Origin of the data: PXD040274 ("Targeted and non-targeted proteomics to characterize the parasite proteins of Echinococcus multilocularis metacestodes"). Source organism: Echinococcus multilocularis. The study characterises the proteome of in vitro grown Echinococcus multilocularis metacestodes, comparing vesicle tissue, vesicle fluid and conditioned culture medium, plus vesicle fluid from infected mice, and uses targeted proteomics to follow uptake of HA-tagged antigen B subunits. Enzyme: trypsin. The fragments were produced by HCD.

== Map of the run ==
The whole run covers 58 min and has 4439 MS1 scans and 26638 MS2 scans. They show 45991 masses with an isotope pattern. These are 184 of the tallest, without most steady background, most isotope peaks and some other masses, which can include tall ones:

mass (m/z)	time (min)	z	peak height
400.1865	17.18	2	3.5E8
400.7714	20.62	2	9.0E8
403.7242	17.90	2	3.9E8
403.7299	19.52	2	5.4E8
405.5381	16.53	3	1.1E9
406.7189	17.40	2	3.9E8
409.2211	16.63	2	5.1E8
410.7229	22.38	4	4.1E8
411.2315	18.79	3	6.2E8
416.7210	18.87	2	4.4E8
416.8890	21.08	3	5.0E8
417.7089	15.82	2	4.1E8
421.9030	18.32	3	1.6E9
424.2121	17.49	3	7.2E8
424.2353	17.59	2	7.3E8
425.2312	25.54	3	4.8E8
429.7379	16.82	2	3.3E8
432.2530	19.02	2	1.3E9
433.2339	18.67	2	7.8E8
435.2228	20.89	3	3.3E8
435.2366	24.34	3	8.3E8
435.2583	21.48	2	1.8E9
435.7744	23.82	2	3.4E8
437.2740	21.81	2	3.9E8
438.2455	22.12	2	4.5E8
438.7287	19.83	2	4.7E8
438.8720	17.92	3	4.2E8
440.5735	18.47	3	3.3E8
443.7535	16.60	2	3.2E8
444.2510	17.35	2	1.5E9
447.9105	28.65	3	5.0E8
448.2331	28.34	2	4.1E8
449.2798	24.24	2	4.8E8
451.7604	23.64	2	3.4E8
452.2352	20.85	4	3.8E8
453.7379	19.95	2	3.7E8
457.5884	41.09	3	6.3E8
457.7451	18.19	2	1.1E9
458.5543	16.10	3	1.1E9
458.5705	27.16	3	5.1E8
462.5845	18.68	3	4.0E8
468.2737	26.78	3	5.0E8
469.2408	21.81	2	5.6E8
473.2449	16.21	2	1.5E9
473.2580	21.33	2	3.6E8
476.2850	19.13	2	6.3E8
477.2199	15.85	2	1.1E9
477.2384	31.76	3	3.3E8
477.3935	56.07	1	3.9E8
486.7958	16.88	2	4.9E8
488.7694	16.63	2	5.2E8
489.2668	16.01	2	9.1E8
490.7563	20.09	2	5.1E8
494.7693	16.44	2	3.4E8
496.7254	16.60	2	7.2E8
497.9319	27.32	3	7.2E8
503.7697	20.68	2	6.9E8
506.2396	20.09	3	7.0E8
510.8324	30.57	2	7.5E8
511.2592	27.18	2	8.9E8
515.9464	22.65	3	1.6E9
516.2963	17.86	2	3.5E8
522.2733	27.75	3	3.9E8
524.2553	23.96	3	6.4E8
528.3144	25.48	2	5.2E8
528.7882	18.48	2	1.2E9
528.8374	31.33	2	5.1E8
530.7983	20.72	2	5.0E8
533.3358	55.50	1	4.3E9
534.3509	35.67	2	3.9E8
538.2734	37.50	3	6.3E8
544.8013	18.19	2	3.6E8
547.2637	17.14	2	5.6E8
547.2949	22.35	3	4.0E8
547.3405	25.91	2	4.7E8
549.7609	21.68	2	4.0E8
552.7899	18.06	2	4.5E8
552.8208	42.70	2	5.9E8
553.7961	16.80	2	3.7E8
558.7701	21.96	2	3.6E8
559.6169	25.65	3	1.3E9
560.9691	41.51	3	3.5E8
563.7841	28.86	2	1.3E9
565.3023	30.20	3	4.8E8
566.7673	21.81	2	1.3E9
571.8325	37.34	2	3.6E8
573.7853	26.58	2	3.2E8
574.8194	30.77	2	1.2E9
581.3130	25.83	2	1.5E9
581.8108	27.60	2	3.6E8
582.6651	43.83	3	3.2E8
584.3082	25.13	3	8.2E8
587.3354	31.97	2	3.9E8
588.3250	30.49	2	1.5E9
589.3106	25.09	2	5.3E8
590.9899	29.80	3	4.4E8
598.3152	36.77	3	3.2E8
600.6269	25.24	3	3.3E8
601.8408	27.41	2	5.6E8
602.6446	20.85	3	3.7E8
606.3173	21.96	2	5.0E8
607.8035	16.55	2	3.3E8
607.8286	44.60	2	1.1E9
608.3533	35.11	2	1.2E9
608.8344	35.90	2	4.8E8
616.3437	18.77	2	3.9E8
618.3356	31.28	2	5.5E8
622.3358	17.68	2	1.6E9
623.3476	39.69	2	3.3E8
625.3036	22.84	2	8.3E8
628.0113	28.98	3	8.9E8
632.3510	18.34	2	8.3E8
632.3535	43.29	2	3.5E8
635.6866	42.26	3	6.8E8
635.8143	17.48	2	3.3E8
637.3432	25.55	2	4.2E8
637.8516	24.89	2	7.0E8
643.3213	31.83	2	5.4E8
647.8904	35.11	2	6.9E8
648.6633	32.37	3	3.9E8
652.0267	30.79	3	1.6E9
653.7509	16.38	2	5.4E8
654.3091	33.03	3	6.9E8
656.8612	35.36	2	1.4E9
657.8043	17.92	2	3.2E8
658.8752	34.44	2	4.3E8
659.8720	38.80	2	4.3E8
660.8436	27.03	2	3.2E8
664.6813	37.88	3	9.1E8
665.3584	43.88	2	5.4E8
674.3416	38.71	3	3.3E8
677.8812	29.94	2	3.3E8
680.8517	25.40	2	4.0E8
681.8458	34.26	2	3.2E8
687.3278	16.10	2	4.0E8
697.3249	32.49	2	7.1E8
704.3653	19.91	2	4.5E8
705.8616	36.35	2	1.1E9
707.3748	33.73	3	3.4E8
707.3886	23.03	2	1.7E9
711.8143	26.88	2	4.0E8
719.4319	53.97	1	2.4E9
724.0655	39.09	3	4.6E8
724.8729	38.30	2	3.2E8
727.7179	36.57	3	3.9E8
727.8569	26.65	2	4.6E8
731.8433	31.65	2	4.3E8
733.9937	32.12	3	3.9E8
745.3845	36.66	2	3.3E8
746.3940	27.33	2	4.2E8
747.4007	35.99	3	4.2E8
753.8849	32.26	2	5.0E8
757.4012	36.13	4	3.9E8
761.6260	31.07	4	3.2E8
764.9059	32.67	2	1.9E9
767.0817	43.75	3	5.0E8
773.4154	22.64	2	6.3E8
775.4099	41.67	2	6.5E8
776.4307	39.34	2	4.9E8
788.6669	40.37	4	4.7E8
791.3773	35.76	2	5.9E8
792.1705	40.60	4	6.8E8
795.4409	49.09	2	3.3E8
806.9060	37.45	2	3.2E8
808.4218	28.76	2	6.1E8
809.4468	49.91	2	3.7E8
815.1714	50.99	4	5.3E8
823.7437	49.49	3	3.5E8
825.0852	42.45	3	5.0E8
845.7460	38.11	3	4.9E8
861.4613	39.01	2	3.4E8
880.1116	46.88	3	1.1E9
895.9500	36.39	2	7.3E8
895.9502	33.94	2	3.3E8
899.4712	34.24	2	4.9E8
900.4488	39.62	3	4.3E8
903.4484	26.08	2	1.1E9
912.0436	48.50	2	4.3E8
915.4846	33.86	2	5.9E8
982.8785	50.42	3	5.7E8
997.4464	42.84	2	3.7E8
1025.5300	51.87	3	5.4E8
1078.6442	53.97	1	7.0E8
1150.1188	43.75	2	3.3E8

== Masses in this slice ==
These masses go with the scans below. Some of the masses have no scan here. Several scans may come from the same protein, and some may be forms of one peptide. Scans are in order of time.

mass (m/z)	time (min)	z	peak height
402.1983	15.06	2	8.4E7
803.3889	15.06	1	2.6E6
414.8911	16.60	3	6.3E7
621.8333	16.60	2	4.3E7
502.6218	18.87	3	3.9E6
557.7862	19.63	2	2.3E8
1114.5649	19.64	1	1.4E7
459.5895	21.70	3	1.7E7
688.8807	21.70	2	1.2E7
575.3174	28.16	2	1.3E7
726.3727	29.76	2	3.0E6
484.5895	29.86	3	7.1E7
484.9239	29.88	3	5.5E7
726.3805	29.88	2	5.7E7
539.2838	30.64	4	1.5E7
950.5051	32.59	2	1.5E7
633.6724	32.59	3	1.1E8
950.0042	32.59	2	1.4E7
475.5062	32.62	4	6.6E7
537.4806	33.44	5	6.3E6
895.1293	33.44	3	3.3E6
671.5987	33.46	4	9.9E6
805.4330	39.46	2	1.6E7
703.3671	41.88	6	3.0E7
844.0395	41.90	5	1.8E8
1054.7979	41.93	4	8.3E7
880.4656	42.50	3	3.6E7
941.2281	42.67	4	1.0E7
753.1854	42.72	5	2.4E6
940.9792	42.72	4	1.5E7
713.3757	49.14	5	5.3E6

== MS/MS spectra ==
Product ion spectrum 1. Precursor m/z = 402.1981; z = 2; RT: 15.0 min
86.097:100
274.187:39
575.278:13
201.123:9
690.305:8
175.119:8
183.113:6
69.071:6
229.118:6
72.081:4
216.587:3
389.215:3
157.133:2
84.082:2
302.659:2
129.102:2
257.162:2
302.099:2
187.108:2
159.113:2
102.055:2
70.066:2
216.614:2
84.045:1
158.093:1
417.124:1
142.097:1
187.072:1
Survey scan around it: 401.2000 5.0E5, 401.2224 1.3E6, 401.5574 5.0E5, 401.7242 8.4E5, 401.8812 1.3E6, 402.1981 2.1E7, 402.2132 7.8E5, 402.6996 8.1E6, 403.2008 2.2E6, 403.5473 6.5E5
Best hit: IDGEDVR (confident, 99%)
From: NADH cytochrome b5 reductase 3 (EmuJ_000865900, A0A068YCN9)
What each peak is: 72.081 is immonium V | 84.045 is immonium E-H2O | 86.097 is immonium L/I | 102.055 is immonium E | 158.093 is y1-NH3 | 175.119 is y1 | 187.072 is internal GE | 201.123 is a2 | 229.118 is b2 | 257.162 is y2-NH3 | 274.187 is y2 | 302.099 is internal DGE | 389.215 is y3 | 417.124 is internal DGED | 575.278 is y5 | 690.305 is y6

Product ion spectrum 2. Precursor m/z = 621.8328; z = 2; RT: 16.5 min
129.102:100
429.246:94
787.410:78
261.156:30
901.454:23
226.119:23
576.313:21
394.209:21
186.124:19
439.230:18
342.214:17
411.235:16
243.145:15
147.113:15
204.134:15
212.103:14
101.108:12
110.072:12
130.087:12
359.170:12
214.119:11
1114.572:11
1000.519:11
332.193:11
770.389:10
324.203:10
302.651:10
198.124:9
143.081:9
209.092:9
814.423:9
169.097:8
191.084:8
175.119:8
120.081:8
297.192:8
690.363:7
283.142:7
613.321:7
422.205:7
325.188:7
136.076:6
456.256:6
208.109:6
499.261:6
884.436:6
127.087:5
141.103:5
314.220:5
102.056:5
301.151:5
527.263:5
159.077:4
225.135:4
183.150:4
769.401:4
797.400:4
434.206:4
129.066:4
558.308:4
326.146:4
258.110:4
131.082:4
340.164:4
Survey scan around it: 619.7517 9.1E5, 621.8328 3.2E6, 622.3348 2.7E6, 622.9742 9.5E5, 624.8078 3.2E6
Best hit: KNVNPNFPAGGK (confident, 99%)
From: NADH cytochrome b5 reductase 3 (EmuJ_000865900, A0A068YCN9)
What each peak is: 101.108 is a1 | 120.081 is immonium F | 129.066 is internal AG | 129.102 is y1-H2O | 130.087 is y1-NH3 | 141.103 is internal PA-CO | 147.113 is y1 | 169.097 is internal PA | 186.124 is y2-H2O | 204.134 is y2 | 212.103 is internal NP | 214.119 is internal NV | 225.135 is b2-H2O | 226.119 is b2-NH3 | 243.145 is b2 | 261.156 is y3 | 283.142 is internal PAGG | 314.220 is a3 | 324.203 is b3-H2O | 325.188 is b3-NH3 | 326.146 is internal NPN | 332.193 is y4 | 342.214 is b3 | 359.170 is internal PNF | 394.209 is y8(2+) | 429.246 is y5 | 439.230 is b4-NH3 | 456.256 is b4 | 527.263 is internal PNFPA | 576.313 is y6 | 613.321 is precursor-NH3(2+) | 690.363 is y7 | 770.389 is y8-NH3 | 787.410 is y8 | 797.400 is b7-NH3 | 814.423 is b7 | 901.454 is y9 | 1000.519 is y10 | 1114.572 is y11

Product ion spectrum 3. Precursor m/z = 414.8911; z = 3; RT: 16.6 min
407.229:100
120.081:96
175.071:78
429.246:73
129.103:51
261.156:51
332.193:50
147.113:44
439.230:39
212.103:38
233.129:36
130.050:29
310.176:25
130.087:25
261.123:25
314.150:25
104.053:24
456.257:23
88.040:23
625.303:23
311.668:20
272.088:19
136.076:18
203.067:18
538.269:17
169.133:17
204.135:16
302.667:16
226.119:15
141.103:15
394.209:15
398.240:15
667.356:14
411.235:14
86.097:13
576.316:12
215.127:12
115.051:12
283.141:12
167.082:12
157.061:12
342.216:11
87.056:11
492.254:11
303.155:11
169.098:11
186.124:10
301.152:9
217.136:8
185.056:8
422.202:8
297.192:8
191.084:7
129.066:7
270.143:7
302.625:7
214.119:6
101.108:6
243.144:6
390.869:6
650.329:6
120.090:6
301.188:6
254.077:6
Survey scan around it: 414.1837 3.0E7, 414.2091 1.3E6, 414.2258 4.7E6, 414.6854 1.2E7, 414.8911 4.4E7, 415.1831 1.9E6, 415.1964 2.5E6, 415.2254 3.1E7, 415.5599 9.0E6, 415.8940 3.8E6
Same neutral mass as scan 2, in a different charge state and at about the same time. Recurring here: that scan's b4, y1, y2, y3, y4, y5, y6 and y8(2+).
Best hit: KNVNPNFPAGGK (confident, 99%)
From: NADH cytochrome b5 reductase 3 (EmuJ_000865900, A0A068YCN9)
What each peak is: 87.056 is immonium N | 101.108 is a1 | 120.081 is immonium F | 129.103 is y1-H2O | 130.087 is y1-NH3 | 147.113 is y1 | 186.124 is y2-H2O | 204.135 is y2 | 215.127 is y5(2+) | 226.119 is b2-NH3 | 243.144 is b2 | 261.156 is y3 | 283.141 is internal PAGG | 332.193 is y4 | 342.216 is b3 | 394.209 is y8(2+) | 429.246 is y5 | 439.230 is b4-NH3 | 456.257 is b4 | 492.254 is y10-NH3(2+) | 576.316 is y6 | 650.329 is b6-NH3 | 667.356 is b6

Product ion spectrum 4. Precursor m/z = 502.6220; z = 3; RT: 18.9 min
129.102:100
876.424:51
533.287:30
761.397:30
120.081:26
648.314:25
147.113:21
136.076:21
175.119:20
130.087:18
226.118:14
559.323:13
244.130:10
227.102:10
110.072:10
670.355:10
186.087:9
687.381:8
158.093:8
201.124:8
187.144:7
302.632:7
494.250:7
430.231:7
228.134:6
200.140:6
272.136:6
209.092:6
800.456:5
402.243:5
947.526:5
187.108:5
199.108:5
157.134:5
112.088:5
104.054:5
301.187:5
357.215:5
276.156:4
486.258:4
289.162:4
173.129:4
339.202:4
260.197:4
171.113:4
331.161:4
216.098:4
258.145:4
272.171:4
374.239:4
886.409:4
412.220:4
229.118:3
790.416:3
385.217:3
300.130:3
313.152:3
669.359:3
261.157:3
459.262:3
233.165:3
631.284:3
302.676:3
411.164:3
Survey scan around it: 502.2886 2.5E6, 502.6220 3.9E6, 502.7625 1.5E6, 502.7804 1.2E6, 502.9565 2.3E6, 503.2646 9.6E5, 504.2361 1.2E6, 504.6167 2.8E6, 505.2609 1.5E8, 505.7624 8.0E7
Best hit: KSDKVFLQGQNIK via the M+1 peak (confident, 98%)
From: NADH cytochrome b5 reductase 3 (EmuJ_000865900, A0A068YCN9)
What each peak is: 120.081 is immonium F | 129.102 is y1-H2O | 130.087 is y1-NH3 | 147.113 is y1 | 199.108 is b2-NH3 | 260.197 is y2 | 300.130 is internal GQN | 313.152 is b3-H2O | 331.161 is b3 | 357.215 is y3-NH3 | 374.239 is y3 | 430.231 is internal SDKV | 459.262 is b4 | 559.323 is y5 | 670.355 is y6-NH3 | 687.381 is y6 | 800.456 is y7 | 947.526 is y8

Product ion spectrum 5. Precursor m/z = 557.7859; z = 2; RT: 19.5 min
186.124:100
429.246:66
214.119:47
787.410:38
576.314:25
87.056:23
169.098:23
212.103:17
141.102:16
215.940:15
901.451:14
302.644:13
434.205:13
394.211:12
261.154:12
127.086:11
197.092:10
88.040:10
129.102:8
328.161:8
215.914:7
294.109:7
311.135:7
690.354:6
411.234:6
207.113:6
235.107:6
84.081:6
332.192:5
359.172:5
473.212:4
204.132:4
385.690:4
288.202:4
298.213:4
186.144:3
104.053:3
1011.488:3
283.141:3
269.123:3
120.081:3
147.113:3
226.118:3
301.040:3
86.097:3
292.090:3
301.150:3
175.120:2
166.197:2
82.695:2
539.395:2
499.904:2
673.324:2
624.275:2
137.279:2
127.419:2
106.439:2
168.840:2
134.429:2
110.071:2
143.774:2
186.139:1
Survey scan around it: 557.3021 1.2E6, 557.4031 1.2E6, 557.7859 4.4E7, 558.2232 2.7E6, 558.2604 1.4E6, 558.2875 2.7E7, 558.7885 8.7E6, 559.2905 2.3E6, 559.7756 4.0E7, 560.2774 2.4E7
Relative to scan 2, this peptide measures about 128.09 Da lighter. Shared peaks include that scan's y3, y4, y5, y6, y7, y8, y8(2+) and y9. Shifted by that mass: scan 2's b3 to 214.119 (b2 here), b4 to 328.161 (b3 here).
Best hit: NVNPNFPAGGK (confident, 99%)
From: NADH cytochrome b5 reductase 3 (EmuJ_000865900, A0A068YCN9)
What each peak is: 84.081 is immonium K-NH3 | 87.056 is a1 | 120.081 is immonium F | 129.102 is y1-H2O | 141.102 is internal PA-CO | 147.113 is y1 | 169.098 is internal PA | 186.124 is a2 | 197.092 is b2-NH3 | 204.132 is y2 | 212.103 is internal NP | 214.119 is b2 | 226.118 is internal PAG | 261.154 is y3 | 283.141 is internal PAGG | 311.135 is b3-NH3 | 328.161 is b3 | 332.192 is y4 | 359.172 is internal PNF | 385.690 is y8-NH3(2+) | 394.211 is y8(2+) | 429.246 is y5 | 473.212 is internal NPNF | 576.314 is y6 | 673.324 is y7-NH3 | 690.354 is y7 | 787.410 is y8 | 901.451 is y9

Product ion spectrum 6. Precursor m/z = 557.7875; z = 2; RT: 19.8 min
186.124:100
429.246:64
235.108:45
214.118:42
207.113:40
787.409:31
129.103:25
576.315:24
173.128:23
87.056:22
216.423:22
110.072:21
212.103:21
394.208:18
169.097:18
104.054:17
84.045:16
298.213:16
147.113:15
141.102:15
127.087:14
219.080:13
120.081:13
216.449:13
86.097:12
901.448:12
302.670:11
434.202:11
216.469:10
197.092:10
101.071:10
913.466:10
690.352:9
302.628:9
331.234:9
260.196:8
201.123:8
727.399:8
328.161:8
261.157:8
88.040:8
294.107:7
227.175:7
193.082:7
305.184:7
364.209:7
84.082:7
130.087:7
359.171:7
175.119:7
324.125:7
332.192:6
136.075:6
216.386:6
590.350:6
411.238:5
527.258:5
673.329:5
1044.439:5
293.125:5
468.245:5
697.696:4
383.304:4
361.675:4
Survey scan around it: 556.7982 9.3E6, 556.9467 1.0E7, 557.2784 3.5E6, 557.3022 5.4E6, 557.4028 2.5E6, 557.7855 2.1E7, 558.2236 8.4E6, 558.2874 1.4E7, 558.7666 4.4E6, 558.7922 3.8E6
Same precursor as scan 5 and at about the same time. The peaks in common include that scan's y3, y4, y5, y6, y7, y8, y8(2+) and y9.
Best hit: NVNPNFPAGGK (confident, 99%)
From: NADH cytochrome b5 reductase 3 (EmuJ_000865900, A0A068YCN9)
What each peak is: 84.082 is immonium K-NH3 | 87.056 is a1 | 120.081 is immonium F | 129.103 is y1-H2O | 130.087 is y1-NH3 | 141.102 is internal PA-CO | 147.113 is y1 | 169.097 is internal PA | 186.124 is a2 | 197.092 is b2-NH3 | 212.103 is internal NP | 214.118 is b2 | 261.157 is y3 | 328.161 is b3 | 332.192 is y4 | 359.171 is internal PNF | 394.208 is y8(2+) | 429.246 is y5 | 527.258 is internal PNFPA | 576.315 is y6 | 673.329 is y7-NH3 | 690.352 is y7 | 787.409 is y8 | 901.448 is y9

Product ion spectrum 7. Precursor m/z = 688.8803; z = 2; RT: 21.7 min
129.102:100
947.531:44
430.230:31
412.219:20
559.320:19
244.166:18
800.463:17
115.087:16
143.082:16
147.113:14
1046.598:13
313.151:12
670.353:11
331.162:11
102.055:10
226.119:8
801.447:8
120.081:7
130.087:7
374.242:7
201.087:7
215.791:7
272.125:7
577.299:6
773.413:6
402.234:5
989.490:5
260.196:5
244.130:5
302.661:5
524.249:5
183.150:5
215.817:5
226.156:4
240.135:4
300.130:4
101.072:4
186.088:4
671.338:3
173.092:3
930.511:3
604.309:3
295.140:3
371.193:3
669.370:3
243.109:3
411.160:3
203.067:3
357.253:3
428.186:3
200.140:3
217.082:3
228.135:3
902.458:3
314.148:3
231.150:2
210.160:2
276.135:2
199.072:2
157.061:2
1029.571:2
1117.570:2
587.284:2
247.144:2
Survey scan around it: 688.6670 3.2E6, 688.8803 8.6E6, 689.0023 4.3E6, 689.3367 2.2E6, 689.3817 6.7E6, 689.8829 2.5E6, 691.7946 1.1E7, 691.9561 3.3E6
Best hit: SDKVFLQGQNIK (confident, 99%)
From: NADH cytochrome b5 reductase 3 (EmuJ_000865900, A0A068YCN9)
What each peak is: 101.072 is immonium Q | 120.081 is immonium F | 129.102 is y1-H2O | 130.087 is y1-NH3 | 147.113 is y1 | 186.088 is internal QG | 200.140 is internal NI-CO | 203.067 is b2 | 228.135 is internal NI | 243.109 is internal QN | 244.130 is internal DK | 247.144 is internal VF | 260.196 is y2 | 300.130 is internal GQN | 313.151 is b3-H2O | 314.148 is internal QGQ | 331.162 is b3 | 374.242 is y3 | 402.234 is a4 | 412.219 is b4-H2O | 428.186 is internal QGQN | 430.230 is b4 | 559.320 is y5 | 577.299 is b5 | 670.353 is y6-NH3 | 800.463 is y7 | 930.511 is y8-NH3 | 947.531 is y8 | 1029.571 is y9-NH3 | 1046.598 is y9 | 1117.570 is b10

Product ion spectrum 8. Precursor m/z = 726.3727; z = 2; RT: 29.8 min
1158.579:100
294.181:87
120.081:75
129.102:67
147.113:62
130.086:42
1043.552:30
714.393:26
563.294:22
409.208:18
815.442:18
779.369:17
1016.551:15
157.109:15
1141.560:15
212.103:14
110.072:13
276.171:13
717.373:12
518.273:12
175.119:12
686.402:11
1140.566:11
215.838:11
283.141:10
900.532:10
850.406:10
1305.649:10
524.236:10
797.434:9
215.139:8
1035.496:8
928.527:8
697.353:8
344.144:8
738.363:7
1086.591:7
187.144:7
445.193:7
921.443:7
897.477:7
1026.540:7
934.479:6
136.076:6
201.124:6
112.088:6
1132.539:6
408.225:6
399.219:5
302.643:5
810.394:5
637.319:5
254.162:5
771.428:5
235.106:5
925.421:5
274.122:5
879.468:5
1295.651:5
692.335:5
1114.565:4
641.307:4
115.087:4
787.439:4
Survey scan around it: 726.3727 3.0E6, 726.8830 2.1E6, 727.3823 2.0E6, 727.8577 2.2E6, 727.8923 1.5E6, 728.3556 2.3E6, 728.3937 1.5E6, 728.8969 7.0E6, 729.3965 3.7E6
Best hit: RPYTPVTLDDFK (probable, 90%)
From: NADH cytochrome b5 reductase 3 (EmuJ_000865900, A0A068YCN9)
What each peak is: 112.088 is immonium R-NH3 | 120.081 is immonium F | 129.102 is y1-H2O | 130.086 is y1-NH3 | 136.076 is immonium Y | 147.113 is y1 | 187.144 is internal TL-CO | 201.124 is internal VT | 215.139 is internal TL | 254.162 is b2 | 276.171 is y2-H2O | 294.181 is y2 | 344.144 is internal LDD | 408.225 is b7(2+) | 409.208 is y3 | 445.193 is internal TLDD | 518.273 is b4 | 524.236 is y4 | 637.319 is y5 | 686.402 is a6 | 714.393 is b6 | 717.373 is precursor-H2O(2+) | 738.363 is y6 | 797.434 is b7-H2O | 815.442 is b7 | 900.532 is a8 | 928.527 is b8 | 934.479 is y8 | 1043.552 is b9 | 1140.566 is b10-H2O | 1141.560 is b10-NH3 | 1158.579 is b10 | 1295.651 is y11 | 1305.649 is b11

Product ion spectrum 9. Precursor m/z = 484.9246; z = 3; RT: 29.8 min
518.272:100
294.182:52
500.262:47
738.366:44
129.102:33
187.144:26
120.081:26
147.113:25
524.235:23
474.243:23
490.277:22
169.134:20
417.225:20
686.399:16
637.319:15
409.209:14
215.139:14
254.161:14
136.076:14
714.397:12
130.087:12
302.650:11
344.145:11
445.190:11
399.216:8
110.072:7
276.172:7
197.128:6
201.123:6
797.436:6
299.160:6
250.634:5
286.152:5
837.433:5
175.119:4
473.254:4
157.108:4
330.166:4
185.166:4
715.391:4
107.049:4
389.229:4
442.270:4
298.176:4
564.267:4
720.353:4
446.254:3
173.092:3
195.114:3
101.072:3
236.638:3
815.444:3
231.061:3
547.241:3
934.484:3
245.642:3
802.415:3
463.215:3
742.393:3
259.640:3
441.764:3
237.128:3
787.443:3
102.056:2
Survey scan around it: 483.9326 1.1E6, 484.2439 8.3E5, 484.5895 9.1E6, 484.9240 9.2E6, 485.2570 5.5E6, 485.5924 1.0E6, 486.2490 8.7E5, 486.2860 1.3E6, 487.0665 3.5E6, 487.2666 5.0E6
Best hit: RPYTPVTLDDFK via the M+1 peak (confident, 99%)
From: NADH cytochrome b5 reductase 3 (EmuJ_000865900, A0A068YCN9)
What each peak is: 120.081 is immonium F | 129.102 is y1-H2O | 130.087 is y1-NH3 | 136.076 is immonium Y | 147.113 is y1 | 169.134 is internal PV-CO | 187.144 is internal TL-CO | 197.128 is internal PV | 201.123 is internal VT | 215.139 is internal TL | 231.061 is internal DD | 250.634 is b4-H2O(2+) | 254.161 is b2 | 259.640 is b4(2+) | 276.172 is y2-H2O | 294.182 is y2 | 298.176 is internal TPV | 299.160 is b5-H2O(2+) | 330.166 is internal TLD | 344.145 is internal LDD | 389.229 is a3 | 399.216 is b3-H2O | 409.209 is y3 | 417.225 is b3 | 445.190 is internal TLDD | 490.277 is a4 | 500.262 is b4-H2O | 518.272 is b4 | 524.235 is y4 | 637.319 is y5 | 686.399 is a6 | 714.397 is b6 | 720.353 is y6-H2O | 738.366 is y6 | 787.443 is a7 | 797.436 is b7-H2O | 815.444 is b7 | 837.433 is y7 | 934.484 is y8

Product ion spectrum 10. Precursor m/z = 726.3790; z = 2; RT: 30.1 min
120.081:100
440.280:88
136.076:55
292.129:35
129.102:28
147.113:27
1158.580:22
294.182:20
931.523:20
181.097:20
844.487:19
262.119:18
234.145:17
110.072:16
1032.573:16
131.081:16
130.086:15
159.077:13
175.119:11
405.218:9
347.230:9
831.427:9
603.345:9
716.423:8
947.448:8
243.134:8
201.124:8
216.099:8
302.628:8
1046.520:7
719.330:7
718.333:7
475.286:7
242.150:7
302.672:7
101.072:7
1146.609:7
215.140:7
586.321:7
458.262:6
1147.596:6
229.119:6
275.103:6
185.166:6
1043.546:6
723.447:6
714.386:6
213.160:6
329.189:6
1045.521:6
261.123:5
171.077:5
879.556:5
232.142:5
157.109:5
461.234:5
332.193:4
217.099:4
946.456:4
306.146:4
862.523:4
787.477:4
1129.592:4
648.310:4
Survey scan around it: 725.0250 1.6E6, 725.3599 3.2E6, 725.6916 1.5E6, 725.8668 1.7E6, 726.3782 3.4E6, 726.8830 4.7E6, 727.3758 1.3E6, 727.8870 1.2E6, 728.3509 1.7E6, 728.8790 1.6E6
Same precursor as scan 8 and at about the same time. Recurring here: scan 8's b9, b10, y1 and y2.
Best hit: RPYTPVTLDDFK (probable, 90%)
From: NADH cytochrome b5 reductase 3 (EmuJ_000865900, A0A068YCN9)
What each peak is: 120.081 is immonium F | 129.102 is y1-H2O | 130.086 is y1-NH3 | 136.076 is immonium Y | 147.113 is y1 | 294.182 is y2 | 1043.546 is b9 | 1158.580 is b10

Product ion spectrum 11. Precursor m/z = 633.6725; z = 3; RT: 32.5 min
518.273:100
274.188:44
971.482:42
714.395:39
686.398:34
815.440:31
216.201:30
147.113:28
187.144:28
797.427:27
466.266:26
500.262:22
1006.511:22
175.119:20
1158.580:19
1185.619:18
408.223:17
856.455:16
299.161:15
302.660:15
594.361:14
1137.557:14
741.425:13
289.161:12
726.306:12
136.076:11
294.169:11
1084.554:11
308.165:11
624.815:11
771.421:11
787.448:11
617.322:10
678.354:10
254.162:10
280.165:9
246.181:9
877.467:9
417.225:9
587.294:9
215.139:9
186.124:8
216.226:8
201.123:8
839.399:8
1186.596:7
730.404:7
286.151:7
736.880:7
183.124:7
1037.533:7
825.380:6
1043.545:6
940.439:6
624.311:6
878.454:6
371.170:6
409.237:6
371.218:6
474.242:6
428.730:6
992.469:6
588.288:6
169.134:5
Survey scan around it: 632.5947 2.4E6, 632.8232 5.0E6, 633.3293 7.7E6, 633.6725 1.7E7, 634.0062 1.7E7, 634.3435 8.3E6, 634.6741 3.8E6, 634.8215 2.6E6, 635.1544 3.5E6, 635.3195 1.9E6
Against scan 10, the neutral mass is about 447.25 Da heavier. Recurring here: that scan's b9, b10 and y1. Shifted by that mass: that scan's y2 to 741.425 (y6 here).
Best hit: RPYTPVTLDDFKGYVK (confident, 99%)
From: NADH cytochrome b5 reductase 3 (EmuJ_000865900, A0A068YCN9)
What each peak is: 136.076 is immonium Y | 147.113 is y1 | 186.124 is internal KG | 187.144 is internal TL-CO | 201.123 is internal VT | 215.139 is internal TL | 246.181 is y2 | 254.162 is b2 | 299.161 is b5-H2O(2+) | 308.165 is b5(2+) | 371.218 is y6(2+) | 408.223 is b7(2+) | 409.237 is y3 | 417.225 is b3 | 428.730 is y7(2+) | 466.266 is y4 | 500.262 is b4-H2O | 518.273 is b4 | 594.361 is y5 | 686.398 is a6 | 714.395 is b6 | 736.880 is b13-H2O(2+) | 741.425 is y6 | 787.448 is a7 | 797.427 is b7-H2O | 815.440 is b7 | 856.455 is y7 | 971.482 is y8 | 1043.545 is b9 | 1084.554 is y9 | 1158.580 is b10 | 1185.619 is y10
Further peaks fit a co-eluting peptide: KMEFLLDDVR/2 at m/z 633.33, with 175.119 is y1 | 274.188 is y2 | 617.322 is y5 | 730.404 is y6 | 992.469 is b8 | 1137.557 is y9

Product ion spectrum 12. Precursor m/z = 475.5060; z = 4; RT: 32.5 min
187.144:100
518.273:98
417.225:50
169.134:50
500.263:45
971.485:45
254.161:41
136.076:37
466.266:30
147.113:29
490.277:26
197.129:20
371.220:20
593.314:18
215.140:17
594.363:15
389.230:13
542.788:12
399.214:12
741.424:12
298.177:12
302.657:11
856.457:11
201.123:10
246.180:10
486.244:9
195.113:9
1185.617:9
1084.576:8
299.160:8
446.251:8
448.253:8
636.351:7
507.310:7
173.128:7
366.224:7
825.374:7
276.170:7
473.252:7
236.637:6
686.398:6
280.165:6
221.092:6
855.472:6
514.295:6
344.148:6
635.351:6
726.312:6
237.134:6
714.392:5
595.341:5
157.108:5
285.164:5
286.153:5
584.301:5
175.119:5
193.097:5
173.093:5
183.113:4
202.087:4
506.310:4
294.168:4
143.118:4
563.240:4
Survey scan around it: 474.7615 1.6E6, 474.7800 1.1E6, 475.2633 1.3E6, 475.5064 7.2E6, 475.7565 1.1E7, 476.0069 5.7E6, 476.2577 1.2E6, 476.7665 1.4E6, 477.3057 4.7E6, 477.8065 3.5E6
Same neutral mass as scan 11, at another charge and at about the same time. Shared peaks include that scan's y4, y5, y6, y6(2+), y7, y8, y9 and y10.
Best hit: RPYTPVTLDDFKGYVK (confident, 99%)
From: NADH cytochrome b5 reductase 3 (EmuJ_000865900, A0A068YCN9)
What each peak is: 136.076 is immonium Y | 147.113 is y1 | 169.134 is internal PV-CO | 173.128 is internal VT-CO | 183.113 is internal VT-H2O | 187.144 is internal TL-CO | 193.097 is internal GY-CO | 197.129 is internal PV | 201.123 is internal VT | 215.140 is internal TL | 221.092 is internal GY | 237.134 is b2-NH3 | 246.180 is y2 | 254.161 is b2 | 276.170 is internal FK | 280.165 is internal TPV-H2O | 298.177 is internal TPV | 299.160 is b5-H2O(2+) | 344.148 is internal LDD | 371.220 is y6(2+) | 389.230 is a3 | 399.214 is b3-H2O | 417.225 is b3 | 448.253 is y4-H2O | 466.266 is y4 | 486.244 is y8(2+) | 490.277 is a4 | 500.263 is b4-H2O | 518.273 is b4 | 542.788 is y9(2+) | 584.301 is y10-H2O(2+) | 593.314 is y10(2+) | 594.363 is y5 | 686.398 is a6 | 714.392 is b6 | 741.424 is y6 | 856.457 is y7 | 971.485 is y8 | 1084.576 is y9 | 1185.617 is y10

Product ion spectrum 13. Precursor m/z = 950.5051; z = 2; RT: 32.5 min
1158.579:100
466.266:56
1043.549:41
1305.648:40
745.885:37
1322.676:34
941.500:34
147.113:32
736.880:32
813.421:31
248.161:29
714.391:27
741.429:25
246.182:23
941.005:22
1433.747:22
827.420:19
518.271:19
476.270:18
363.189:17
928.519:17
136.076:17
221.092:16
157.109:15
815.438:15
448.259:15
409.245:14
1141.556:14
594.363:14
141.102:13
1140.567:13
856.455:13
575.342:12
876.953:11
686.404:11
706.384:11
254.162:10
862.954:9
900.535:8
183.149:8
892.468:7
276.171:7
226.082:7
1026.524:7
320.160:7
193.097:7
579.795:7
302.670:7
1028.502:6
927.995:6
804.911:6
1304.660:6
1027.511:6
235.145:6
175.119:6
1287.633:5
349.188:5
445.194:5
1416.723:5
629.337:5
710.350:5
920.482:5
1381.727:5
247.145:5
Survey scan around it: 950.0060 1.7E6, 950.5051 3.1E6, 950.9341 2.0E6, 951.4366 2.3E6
Best hit: RPYTPVTLDDFKGYVK via the M+1 peak (confident, 99%)
From: NADH cytochrome b5 reductase 3 (EmuJ_000865900, A0A068YCN9)
What each peak is: 136.076 is immonium Y | 147.113 is y1 | 193.097 is internal GY-CO | 221.092 is internal GY | 246.182 is y2 | 254.162 is b2 | 276.171 is internal FK | 320.160 is internal GYV | 349.188 is internal KGY | 409.245 is y3 | 445.194 is internal TLDD | 466.266 is y4 | 518.271 is b4 | 579.795 is b10(2+) | 594.363 is y5 | 714.391 is b6 | 736.880 is b13-H2O(2+) | 741.429 is y6 | 745.885 is b13(2+) | 815.438 is b7 | 827.420 is b14(2+) | 856.455 is y7 | 862.954 is y15-H2O(2+) | 876.953 is b15(2+) | 900.535 is a8 | 928.519 is b8 | 941.005 is precursor-H2O(2+) | 941.500 is precursor-NH3(2+) | 1026.524 is b9-NH3 | 1043.549 is b9 | 1140.567 is b10-H2O | 1141.556 is b10-NH3 | 1158.579 is b10 | 1287.633 is b11-H2O | 1305.648 is b11 | 1381.727 is y12 | 1416.723 is b12-NH3 | 1433.747 is b12

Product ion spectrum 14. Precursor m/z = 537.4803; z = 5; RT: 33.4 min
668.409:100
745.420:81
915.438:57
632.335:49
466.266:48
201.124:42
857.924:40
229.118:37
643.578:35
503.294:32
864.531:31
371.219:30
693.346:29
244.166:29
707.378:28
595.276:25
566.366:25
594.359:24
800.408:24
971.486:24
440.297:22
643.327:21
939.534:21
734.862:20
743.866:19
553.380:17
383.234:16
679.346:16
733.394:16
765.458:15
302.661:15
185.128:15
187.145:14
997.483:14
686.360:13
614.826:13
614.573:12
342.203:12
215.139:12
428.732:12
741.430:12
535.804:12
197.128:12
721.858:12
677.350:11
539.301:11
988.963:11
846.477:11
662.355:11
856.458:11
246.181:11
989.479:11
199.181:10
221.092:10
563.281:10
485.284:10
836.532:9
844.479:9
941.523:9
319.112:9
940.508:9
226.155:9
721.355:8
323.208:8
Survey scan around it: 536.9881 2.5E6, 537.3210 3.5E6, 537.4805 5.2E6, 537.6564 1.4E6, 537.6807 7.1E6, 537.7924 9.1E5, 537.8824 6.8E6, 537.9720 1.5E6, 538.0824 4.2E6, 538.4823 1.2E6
Compared with scan 11, the neutral mass is about 784.37 Da heavier. The peaks in common include that scan's y2, y4, y5, y6, y6(2+), y7, y7(2+) and y8. Moved by the same mass, divided by the ion's charge: that scan's b7(2+) to 800.408 (b14(2+) here).
Best hit: IDGEDVRRPYTPVTLDDFKGYVK (probable, 90%)
From: NADH cytochrome b5 reductase 3 (EmuJ_000865900, A0A068YCN9)
What each peak is: 201.124 is a2 | 229.118 is b2 | 246.181 is y2 | 371.219 is y6(2+) | 428.732 is y7(2+) | 466.266 is y4 | 594.359 is y5 | 741.430 is y6 | 800.408 is b14(2+) | 856.458 is y7 | 971.486 is y8

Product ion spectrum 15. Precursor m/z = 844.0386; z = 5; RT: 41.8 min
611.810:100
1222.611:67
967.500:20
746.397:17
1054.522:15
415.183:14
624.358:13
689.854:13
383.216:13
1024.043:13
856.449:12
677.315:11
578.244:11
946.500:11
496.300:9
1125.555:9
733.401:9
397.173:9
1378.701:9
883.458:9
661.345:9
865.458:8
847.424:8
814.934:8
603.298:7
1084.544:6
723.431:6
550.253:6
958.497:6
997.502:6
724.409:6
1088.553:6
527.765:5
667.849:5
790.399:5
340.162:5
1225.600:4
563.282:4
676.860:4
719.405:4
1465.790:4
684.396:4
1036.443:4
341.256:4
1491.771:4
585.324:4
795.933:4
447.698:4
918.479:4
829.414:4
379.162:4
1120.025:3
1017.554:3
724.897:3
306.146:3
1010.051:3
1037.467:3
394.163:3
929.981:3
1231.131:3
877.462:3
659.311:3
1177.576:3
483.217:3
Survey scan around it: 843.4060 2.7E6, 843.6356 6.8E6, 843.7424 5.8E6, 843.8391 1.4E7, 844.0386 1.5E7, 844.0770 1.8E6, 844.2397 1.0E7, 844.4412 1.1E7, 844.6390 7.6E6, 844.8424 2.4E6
Best hit: LVDKEVITHDTTLYTFGLPSTEYVLGVPAGNC[Carbamidomethyl]VQLHAR via the M+2 peak (confident, 99%)
From: NADH cytochrome b5 reductase 3 (EmuJ_000865900, A0A068YCN9)
What each peak is: 306.146 is internal TFG | 340.162 is internal PAGN | 383.216 is y3 | 394.163 is internal TEY | 415.183 is internal PSTE | 496.300 is y4 | 527.765 is y9(2+) | 563.282 is y10(2+) | 578.244 is internal PSTEY | 585.324 is b5 | 603.298 is y11-NH3(2+) | 611.810 is y11(2+) | 624.358 is y5 | 661.345 is y12(2+) | 667.849 is b12-H2O(2+) | 676.860 is b12(2+) | 677.315 is internal PSTEYV | 684.396 is b6 | 689.854 is y13(2+) | 723.431 is y6 | 733.401 is b13(2+) | 746.397 is y14(2+) | 795.933 is y15(2+) | 814.934 is b14(2+) | 856.449 is b15-H2O(2+) | 865.458 is b15(2+) | 877.462 is y16(2+) | 883.458 is y7 | 929.981 is b16-H2O(2+) | 958.497 is b17-H2O(2+) | 967.500 is b17(2+) | 997.502 is y8 | 1024.043 is b18(2+) | 1054.522 is y9 | 1084.544 is y20(2+) | 1125.555 is y10 | 1222.611 is y11 | 1231.131 is b22(2+) | 1378.701 is y13 | 1465.790 is b13

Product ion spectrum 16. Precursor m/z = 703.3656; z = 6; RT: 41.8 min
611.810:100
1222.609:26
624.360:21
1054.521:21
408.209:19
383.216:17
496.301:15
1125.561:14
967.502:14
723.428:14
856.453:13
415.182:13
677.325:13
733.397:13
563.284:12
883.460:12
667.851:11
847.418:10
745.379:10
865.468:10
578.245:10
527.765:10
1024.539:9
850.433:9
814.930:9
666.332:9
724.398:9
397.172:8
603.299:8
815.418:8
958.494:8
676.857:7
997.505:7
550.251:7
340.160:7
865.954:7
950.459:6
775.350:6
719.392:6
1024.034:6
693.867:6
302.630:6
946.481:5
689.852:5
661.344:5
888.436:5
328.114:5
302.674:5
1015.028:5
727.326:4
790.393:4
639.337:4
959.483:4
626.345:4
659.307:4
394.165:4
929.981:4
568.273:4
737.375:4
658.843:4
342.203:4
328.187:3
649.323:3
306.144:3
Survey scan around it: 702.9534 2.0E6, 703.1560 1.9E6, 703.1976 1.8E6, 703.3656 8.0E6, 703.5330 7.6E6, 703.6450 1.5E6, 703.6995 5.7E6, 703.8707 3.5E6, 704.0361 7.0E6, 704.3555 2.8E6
Best hit: LVDKEVITHDTTLYTFGLPSTEYVLGVPAGNC[Carbamidomethyl]VQLHAR via the M+1 peak (confident, 99%)
From: NADH cytochrome b5 reductase 3 (EmuJ_000865900, A0A068YCN9)
What each peak is: 306.144 is internal TFG | 328.187 is b3 | 340.160 is internal PAGN | 342.203 is internal EVI | 383.216 is y3 | 408.209 is y11(3+) | 415.182 is internal PSTE | 496.301 is y4 | 527.765 is y9(2+) | 563.284 is y10(2+) | 578.245 is internal PSTEY | 603.299 is y11-NH3(2+) | 611.810 is y11(2+) | 624.360 is y5 | 661.344 is y12(2+) | 667.851 is b12-H2O(2+) | 676.857 is b12(2+) | 689.852 is y13(2+) | 723.428 is y6 | 724.398 is b13-H2O(2+) | 733.397 is b13(2+) | 814.930 is b14(2+) | 856.453 is b15-H2O(2+) | 883.460 is y7 | 929.981 is b16-H2O(2+) | 958.494 is b17-H2O(2+) | 967.502 is b17(2+) | 997.505 is y8 | 1024.034 is b18(2+) | 1024.539 is b18(2+) M+1 | 1054.521 is y9 | 1125.561 is y10 | 1222.609 is y11

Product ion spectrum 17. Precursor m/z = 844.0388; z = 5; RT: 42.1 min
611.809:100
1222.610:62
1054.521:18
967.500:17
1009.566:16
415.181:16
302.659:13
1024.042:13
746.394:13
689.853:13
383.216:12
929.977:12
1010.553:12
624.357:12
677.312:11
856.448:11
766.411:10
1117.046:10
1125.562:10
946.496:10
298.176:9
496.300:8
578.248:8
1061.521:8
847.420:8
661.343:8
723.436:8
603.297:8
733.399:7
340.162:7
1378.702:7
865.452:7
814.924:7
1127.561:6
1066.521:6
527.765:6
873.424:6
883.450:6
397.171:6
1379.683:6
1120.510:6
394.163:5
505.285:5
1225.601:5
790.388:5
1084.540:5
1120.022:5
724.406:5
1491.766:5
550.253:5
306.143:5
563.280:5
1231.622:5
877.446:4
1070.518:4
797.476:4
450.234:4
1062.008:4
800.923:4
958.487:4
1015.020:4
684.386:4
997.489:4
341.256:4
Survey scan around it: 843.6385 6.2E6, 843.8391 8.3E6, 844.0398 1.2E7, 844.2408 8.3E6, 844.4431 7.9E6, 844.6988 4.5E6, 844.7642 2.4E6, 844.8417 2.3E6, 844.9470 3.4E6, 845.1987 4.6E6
Best hit: LVDKEVITHDTTLYTFGLPSTEYVLGVPAGNC[Carbamidomethyl]VQLHAR via the M+2 peak (confident, 99%)
From: NADH cytochrome b5 reductase 3 (EmuJ_000865900, A0A068YCN9)
What each peak is: 298.176 is internal LPS | 306.143 is internal TFG | 340.162 is internal PAGN | 383.216 is y3 | 394.163 is internal TEY | 415.181 is internal PSTE | 496.300 is y4 | 527.765 is y9(2+) | 563.280 is y10(2+) | 578.248 is internal PSTEY | 603.297 is y11-NH3(2+) | 611.809 is y11(2+) | 624.357 is y5 | 661.343 is y12(2+) | 677.312 is internal PSTEYV | 684.386 is b6 | 689.853 is y13(2+) | 733.399 is b13(2+) | 746.394 is y14(2+) | 797.476 is b7 | 814.924 is b14(2+) | 856.448 is b15-H2O(2+) | 865.452 is b15(2+) | 883.450 is y7 | 929.977 is b16-H2O(2+) | 958.487 is b17-H2O(2+) | 967.500 is b17(2+) | 997.489 is y8 | 1024.042 is b18(2+) | 1054.521 is y9 | 1084.540 is y20(2+) | 1125.562 is y10 | 1222.610 is y11 | 1378.702 is y13 | 1491.766 is y14

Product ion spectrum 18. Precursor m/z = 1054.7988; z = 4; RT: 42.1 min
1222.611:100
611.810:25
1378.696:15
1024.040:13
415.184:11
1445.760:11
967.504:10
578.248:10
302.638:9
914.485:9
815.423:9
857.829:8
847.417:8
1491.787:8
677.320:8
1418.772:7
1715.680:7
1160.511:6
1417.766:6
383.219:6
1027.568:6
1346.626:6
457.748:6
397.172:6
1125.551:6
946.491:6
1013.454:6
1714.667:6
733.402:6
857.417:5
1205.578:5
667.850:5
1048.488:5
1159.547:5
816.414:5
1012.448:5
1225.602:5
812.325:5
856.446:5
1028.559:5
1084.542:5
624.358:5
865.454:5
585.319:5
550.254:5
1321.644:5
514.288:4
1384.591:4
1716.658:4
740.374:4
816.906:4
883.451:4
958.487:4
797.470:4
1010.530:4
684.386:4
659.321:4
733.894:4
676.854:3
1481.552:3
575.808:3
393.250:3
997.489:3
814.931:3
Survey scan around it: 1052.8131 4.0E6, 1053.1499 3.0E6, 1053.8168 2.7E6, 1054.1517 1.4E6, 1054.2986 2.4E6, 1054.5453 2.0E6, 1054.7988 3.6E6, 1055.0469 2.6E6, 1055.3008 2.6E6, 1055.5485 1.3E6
Best hit: LVDKEVITHDTTLYTFGLPSTEYVLGVPAGNC[Carbamidomethyl]VQLHAR via the M+2 peak (probable, 90%)
From: NADH cytochrome b5 reductase 3 (EmuJ_000865900, A0A068YCN9)
What each peak is: 383.219 is y3 | 415.184 is internal PSTE | 575.808 is b10(2+) | 578.248 is internal PSTEY | 585.319 is b5 | 611.810 is y11(2+) | 624.358 is y5 | 667.850 is b12-H2O(2+) | 676.854 is b12(2+) | 684.386 is b6 | 733.402 is b13(2+) | 797.470 is b7 | 814.931 is b14(2+) | 856.446 is b15-H2O(2+) | 865.454 is b15(2+) | 883.451 is y7 | 958.487 is b17-H2O(2+) | 967.504 is b17(2+) | 997.489 is y8 | 1024.040 is b18(2+) | 1084.542 is y20(2+) | 1125.551 is y10 | 1205.578 is y11-NH3 | 1222.611 is y11 | 1378.696 is y13 | 1491.787 is y14

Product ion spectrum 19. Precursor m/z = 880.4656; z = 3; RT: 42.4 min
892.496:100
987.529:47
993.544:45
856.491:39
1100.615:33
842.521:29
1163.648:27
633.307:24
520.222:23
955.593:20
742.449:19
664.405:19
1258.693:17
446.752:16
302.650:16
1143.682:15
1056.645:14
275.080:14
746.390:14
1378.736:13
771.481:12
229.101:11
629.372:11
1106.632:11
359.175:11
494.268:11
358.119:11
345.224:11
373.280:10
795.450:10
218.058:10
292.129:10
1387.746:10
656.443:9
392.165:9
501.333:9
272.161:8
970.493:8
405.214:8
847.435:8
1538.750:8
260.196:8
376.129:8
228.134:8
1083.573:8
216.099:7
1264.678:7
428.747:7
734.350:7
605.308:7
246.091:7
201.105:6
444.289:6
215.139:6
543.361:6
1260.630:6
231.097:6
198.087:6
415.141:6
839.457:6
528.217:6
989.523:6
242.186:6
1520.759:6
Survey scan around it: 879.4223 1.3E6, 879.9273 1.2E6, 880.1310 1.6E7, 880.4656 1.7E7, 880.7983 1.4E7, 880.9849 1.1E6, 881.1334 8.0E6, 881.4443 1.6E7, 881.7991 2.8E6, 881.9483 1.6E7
Best hit: KLTATNINMIC[Carbamidomethyl]GGTGLTPMYQLLK via the M+1 peak (confident, 99%)
From: NADH cytochrome b5 reductase 3 (EmuJ_000865900, A0A068YCN9)
What each peak is: 198.087 is internal TN-H2O | 201.105 is internal PM-CO | 215.139 is internal LT | 216.099 is internal TN | 218.058 is internal C[Carbamidomethyl]G | 228.134 is internal NI | 229.101 is internal PM | 242.186 is b2 | 246.091 is internal NM | 260.196 is y2 | 272.161 is internal TGL | 275.080 is internal C[Carbamidomethyl]GG | 292.129 is internal YQ | 359.175 is internal INM | 373.280 is y3 | 376.129 is internal C[Carbamidomethyl]GGT | 392.165 is internal PMY | 405.214 is internal YQL | 428.747 is b8(2+) | 446.752 is y7(2+) | 494.268 is b9(2+) | 501.333 is y4 | 520.222 is internal PMYQ | 629.372 is b6 | 633.307 is internal PMYQL | 664.405 is y5 | 742.449 is b7 | 746.390 is internal PMYQLL | 795.450 is y6 | 839.457 is b8-NH3 | 856.491 is b8 | 892.496 is y7 | 970.493 is b9-NH3 | 987.529 is b9 | 993.544 is y8 | 1083.573 is b10-NH3 | 1100.615 is b10 | 1106.632 is y9 | 1163.648 is y10 | 1260.630 is b11 | 1264.678 is y11 | 1378.736 is y13 | 1520.759 is y14-H2O | 1538.750 is y14

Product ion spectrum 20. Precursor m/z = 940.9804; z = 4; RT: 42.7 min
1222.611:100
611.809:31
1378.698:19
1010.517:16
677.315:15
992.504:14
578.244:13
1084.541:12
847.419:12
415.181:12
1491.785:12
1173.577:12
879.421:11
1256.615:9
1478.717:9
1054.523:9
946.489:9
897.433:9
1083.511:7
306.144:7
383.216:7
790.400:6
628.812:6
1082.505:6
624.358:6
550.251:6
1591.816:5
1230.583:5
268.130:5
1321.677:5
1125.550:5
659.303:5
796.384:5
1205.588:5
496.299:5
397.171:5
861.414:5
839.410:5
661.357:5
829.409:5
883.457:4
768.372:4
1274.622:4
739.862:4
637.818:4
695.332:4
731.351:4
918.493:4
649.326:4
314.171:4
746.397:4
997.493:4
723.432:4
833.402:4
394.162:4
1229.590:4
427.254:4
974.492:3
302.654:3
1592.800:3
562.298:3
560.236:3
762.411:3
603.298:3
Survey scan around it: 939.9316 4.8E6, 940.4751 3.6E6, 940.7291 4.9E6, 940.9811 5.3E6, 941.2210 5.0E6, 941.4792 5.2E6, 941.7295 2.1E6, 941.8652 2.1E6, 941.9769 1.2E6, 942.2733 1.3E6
Best hit: EVITHDTTLYTFGLPSTEYVLGVPAGNC[Carbamidomethyl]VQLHAR via the M+2 peak (confident, 99%)
From: NADH cytochrome b5 reductase 3 (EmuJ_000865900, A0A068YCN9)
What each peak is: 306.144 is internal TFG | 383.216 is y3 | 394.162 is internal TEY | 415.181 is internal PSTE | 496.299 is y4 | 562.298 is b5-H2O | 578.244 is internal PSTEY | 603.298 is y11-NH3(2+) | 611.809 is y11(2+) | 624.358 is y5 | 628.812 is b11-H2O(2+) | 637.818 is b11(2+) | 677.315 is internal PSTEYV | 695.332 is b6 | 723.432 is y6 | 739.862 is b13(2+) | 746.397 is y14(2+) | 796.384 is b7 | 879.421 is b8-H2O | 883.457 is y7 | 897.433 is b8 | 992.504 is y18(2+) | 997.493 is y8 | 1010.517 is b9 | 1054.523 is y9 | 1084.541 is y20(2+) | 1125.550 is y10 | 1173.577 is b10 | 1205.588 is y11-NH3 | 1222.611 is y11 | 1256.615 is b11-H2O | 1274.622 is b11 | 1321.677 is y12 | 1378.698 is y13 | 1478.717 is b13 | 1491.785 is y14

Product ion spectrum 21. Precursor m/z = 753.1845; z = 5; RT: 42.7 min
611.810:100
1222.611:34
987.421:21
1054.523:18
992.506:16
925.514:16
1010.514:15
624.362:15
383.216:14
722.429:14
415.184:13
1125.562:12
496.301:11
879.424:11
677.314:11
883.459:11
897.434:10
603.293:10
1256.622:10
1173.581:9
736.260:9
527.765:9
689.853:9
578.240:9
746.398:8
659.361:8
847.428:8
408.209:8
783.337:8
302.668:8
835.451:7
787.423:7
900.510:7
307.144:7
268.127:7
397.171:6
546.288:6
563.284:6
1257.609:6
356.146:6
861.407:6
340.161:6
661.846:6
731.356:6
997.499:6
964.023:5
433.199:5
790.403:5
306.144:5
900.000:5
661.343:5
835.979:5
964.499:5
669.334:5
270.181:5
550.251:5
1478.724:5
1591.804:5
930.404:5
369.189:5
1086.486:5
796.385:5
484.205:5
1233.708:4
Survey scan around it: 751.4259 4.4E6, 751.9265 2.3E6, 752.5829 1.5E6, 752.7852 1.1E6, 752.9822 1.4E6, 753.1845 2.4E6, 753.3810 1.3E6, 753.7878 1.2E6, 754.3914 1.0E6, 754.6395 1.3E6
Best hit: EVITHDTTLYTFGLPSTEYVLGVPAGNC[Carbamidomethyl]VQLHAR via the M+3 peak (confident, 99%)
From: NADH cytochrome b5 reductase 3 (EmuJ_000865900, A0A068YCN9)
What each peak is: 270.181 is internal VLG | 306.144 is internal TFG | 340.161 is internal PAGN | 383.216 is y3 | 408.209 is y11(3+) | 415.184 is internal PSTE | 496.301 is y4 | 527.765 is y9(2+) | 563.284 is y10(2+) | 603.293 is y11-NH3(2+) | 611.810 is y11(2+) | 624.362 is y5 | 661.343 is y12(2+) | 661.846 is y12(2+) M+1 | 677.314 is internal PSTEYV | 689.853 is y13(2+) | 746.398 is y14(2+) | 787.423 is y15-NH3(2+) | 796.385 is b7 | 879.424 is b8-H2O | 883.459 is y7 | 897.434 is b8 | 992.506 is y18(2+) | 997.499 is y8 | 1010.514 is b9 | 1054.523 is y9 | 1125.562 is y10 | 1173.581 is b10 | 1222.611 is y11 | 1256.622 is b11-H2O | 1478.724 is b13 | 1591.804 is b14

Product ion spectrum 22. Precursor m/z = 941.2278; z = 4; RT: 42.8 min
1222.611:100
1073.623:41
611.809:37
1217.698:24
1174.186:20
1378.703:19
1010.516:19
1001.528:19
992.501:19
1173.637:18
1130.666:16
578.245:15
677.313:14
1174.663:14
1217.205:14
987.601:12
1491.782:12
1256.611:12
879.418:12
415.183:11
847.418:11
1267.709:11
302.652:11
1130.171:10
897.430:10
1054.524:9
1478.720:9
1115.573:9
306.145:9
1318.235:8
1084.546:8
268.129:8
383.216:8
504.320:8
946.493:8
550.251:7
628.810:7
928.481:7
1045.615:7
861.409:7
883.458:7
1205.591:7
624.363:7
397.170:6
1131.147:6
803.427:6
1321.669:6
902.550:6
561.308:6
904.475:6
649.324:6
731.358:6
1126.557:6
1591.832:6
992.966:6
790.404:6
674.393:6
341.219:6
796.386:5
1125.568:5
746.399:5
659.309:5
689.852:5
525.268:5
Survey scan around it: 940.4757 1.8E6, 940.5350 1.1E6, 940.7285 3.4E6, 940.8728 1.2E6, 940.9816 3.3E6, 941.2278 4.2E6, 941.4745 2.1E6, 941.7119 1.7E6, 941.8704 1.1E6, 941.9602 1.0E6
Best hit: EVITHDTTLYTFGLPSTEYVLGVPAGNC[Carbamidomethyl]VQLHAR via the M+3 peak (probable, 90%)
From: NADH cytochrome b5 reductase 3 (EmuJ_000865900, A0A068YCN9)
What each peak is: 306.145 is internal TFG | 341.219 is internal VQL | 383.216 is y3 | 415.183 is internal PSTE | 525.268 is internal LYTF | 578.245 is internal PSTEY | 611.809 is y11(2+) | 624.363 is y5 | 628.810 is b11-H2O(2+) | 677.313 is internal PSTEYV | 689.852 is y13(2+) | 746.399 is y14(2+) | 796.386 is b7 | 879.418 is b8-H2O | 883.458 is y7 | 897.430 is b8 | 992.501 is y18(2+) | 1010.516 is b9 | 1054.524 is y9 | 1084.546 is y20(2+) | 1125.568 is y10 | 1205.591 is y11-NH3 | 1222.611 is y11 | 1256.611 is b11-H2O | 1321.669 is y12 | 1378.703 is y13 | 1478.720 is b13 | 1491.782 is y14

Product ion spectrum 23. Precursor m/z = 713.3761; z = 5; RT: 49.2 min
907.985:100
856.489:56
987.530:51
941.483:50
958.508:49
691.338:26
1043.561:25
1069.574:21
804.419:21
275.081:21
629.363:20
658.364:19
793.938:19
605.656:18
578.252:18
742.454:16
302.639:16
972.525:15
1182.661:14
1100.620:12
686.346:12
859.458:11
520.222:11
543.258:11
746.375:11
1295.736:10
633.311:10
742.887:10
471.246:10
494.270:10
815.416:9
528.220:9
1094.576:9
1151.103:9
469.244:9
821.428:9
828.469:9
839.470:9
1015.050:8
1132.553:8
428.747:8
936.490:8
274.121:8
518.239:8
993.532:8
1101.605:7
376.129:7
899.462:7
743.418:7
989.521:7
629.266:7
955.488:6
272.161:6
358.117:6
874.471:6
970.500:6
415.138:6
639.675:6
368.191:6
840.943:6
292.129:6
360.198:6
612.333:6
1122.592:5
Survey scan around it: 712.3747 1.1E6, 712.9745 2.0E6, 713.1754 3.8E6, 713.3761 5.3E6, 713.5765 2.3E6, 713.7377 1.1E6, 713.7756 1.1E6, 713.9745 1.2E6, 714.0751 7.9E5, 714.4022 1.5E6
Best hit: KLTATNINMIC[Carbamidomethyl]GGTGLTPMYQLLKHILNSSDR via the M+2 peak (confident, 99%)
From: NADH cytochrome b5 reductase 3 (EmuJ_000865900, A0A068YCN9)
What each peak is: 272.161 is internal TGL | 274.121 is internal IC[Carbamidomethyl] | 275.081 is internal C[Carbamidomethyl]GG | 292.129 is internal YQ | 376.129 is internal C[Carbamidomethyl]GGT | 428.747 is b8(2+) | 471.246 is y8(2+) | 494.270 is b9(2+) | 520.222 is internal PMYQ | 578.252 is y5 | 605.656 is y15(3+) | 612.333 is b6-NH3 | 629.363 is b6 | 633.311 is internal PMYQL | 691.338 is y6 | 742.454 is b7 | 793.938 is y13(2+) | 804.419 is y7 | 839.470 is b8-NH3 | 856.489 is b8 | 859.458 is y14(2+) | 899.462 is y15-NH3(2+) | 907.985 is y15(2+) | 941.483 is y8 | 958.508 is y16(2+) | 970.500 is b9-NH3 | 987.530 is b9 | 1015.050 is y17(2+) | 1043.561 is y18(2+) | 1069.574 is y9 | 1100.620 is b10 | 1122.592 is y20(2+) | 1151.103 is y21(2+) | 1182.661 is y10 | 1295.736 is y11

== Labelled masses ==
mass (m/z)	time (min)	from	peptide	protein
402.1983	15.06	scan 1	IDGEDVR	NADH cytochrome b5 reductase 3 (A0A068YCN9)
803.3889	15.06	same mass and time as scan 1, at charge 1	IDGEDVR	NADH cytochrome b5 reductase 3 (A0A068YCN9)
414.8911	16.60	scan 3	KNVNPNFPAGGK	NADH cytochrome b5 reductase 3 (A0A068YCN9)
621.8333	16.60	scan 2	KNVNPNFPAGGK	NADH cytochrome b5 reductase 3 (A0A068YCN9)
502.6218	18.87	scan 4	KSDKVFLQGQNIK via the M+1 peak	NADH cytochrome b5 reductase 3 (A0A068YCN9)
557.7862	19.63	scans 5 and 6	NVNPNFPAGGK	NADH cytochrome b5 reductase 3 (A0A068YCN9)
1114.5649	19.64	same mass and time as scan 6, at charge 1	NVNPNFPAGGK	NADH cytochrome b5 reductase 3 (A0A068YCN9)
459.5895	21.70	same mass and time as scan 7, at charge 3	SDKVFLQGQNIK	NADH cytochrome b5 reductase 3 (A0A068YCN9)
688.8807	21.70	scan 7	SDKVFLQGQNIK	NADH cytochrome b5 reductase 3 (A0A068YCN9)
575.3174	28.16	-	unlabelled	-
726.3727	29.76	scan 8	RPYTPVTLDDFK	NADH cytochrome b5 reductase 3 (A0A068YCN9)
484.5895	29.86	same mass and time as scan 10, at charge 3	RPYTPVTLDDFK	NADH cytochrome b5 reductase 3 (A0A068YCN9)
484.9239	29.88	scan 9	RPYTPVTLDDFK via the M+1 peak	NADH cytochrome b5 reductase 3 (A0A068YCN9)
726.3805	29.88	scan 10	RPYTPVTLDDFK	NADH cytochrome b5 reductase 3 (A0A068YCN9)
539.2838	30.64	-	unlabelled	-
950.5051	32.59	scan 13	RPYTPVTLDDFKGYVK via the M+1 peak	NADH cytochrome b5 reductase 3 (A0A068YCN9)
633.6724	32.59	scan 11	RPYTPVTLDDFKGYVK	NADH cytochrome b5 reductase 3 (A0A068YCN9)
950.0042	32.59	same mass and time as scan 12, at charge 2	RPYTPVTLDDFKGYVK	NADH cytochrome b5 reductase 3 (A0A068YCN9)
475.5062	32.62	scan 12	RPYTPVTLDDFKGYVK	NADH cytochrome b5 reductase 3 (A0A068YCN9)
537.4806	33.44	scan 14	IDGEDVRRPYTPVTLDDFKGYVK	NADH cytochrome b5 reductase 3 (A0A068YCN9)
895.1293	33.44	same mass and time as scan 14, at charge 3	IDGEDVRRPYTPVTLDDFKGYVK	NADH cytochrome b5 reductase 3 (A0A068YCN9)
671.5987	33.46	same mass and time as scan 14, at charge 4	IDGEDVRRPYTPVTLDDFKGYVK	NADH cytochrome b5 reductase 3 (A0A068YCN9)
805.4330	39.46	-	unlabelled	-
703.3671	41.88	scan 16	LVDKEVITHDTTLYTFGLPSTEYVLGVPAGNC[Carbamidomethyl]VQLHAR via the M+1 peak	NADH cytochrome b5 reductase 3 (A0A068YCN9)
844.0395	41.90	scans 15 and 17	LVDKEVITHDTTLYTFGLPSTEYVLGVPAGNC[Carbamidomethyl]VQLHAR via the M+2 peak	NADH cytochrome b5 reductase 3 (A0A068YCN9)
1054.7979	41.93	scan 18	LVDKEVITHDTTLYTFGLPSTEYVLGVPAGNC[Carbamidomethyl]VQLHAR via the M+2 peak	NADH cytochrome b5 reductase 3 (A0A068YCN9)
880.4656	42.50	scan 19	KLTATNINMIC[Carbamidomethyl]GGTGLTPMYQLLK via the M+1 peak	NADH cytochrome b5 reductase 3 (A0A068YCN9)
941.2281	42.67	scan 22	EVITHDTTLYTFGLPSTEYVLGVPAGNC[Carbamidomethyl]VQLHAR via the M+3 peak	NADH cytochrome b5 reductase 3 (A0A068YCN9)
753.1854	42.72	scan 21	EVITHDTTLYTFGLPSTEYVLGVPAGNC[Carbamidomethyl]VQLHAR via the M+3 peak	NADH cytochrome b5 reductase 3 (A0A068YCN9)
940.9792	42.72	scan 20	EVITHDTTLYTFGLPSTEYVLGVPAGNC[Carbamidomethyl]VQLHAR via the M+2 peak	NADH cytochrome b5 reductase 3 (A0A068YCN9)
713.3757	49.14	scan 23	KLTATNINMIC[Carbamidomethyl]GGTGLTPMYQLLKHILNSSDR via the M+2 peak	NADH cytochrome b5 reductase 3 (A0A068YCN9)

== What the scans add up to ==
- Scans 1, 2, 3, 4, 5, 6, 7, 8, 9, 10, 11, 12, 13, 14, 15, 16, 17, 18, 19, 20, 21, 22 and 23: 12 peptides of NADH cytochrome b5 reductase 3 (EmuJ_000865900, A0A068YCN9). These scans cover residues 61-73, 78-138, 146-157 and 197-228 of its 328 residues.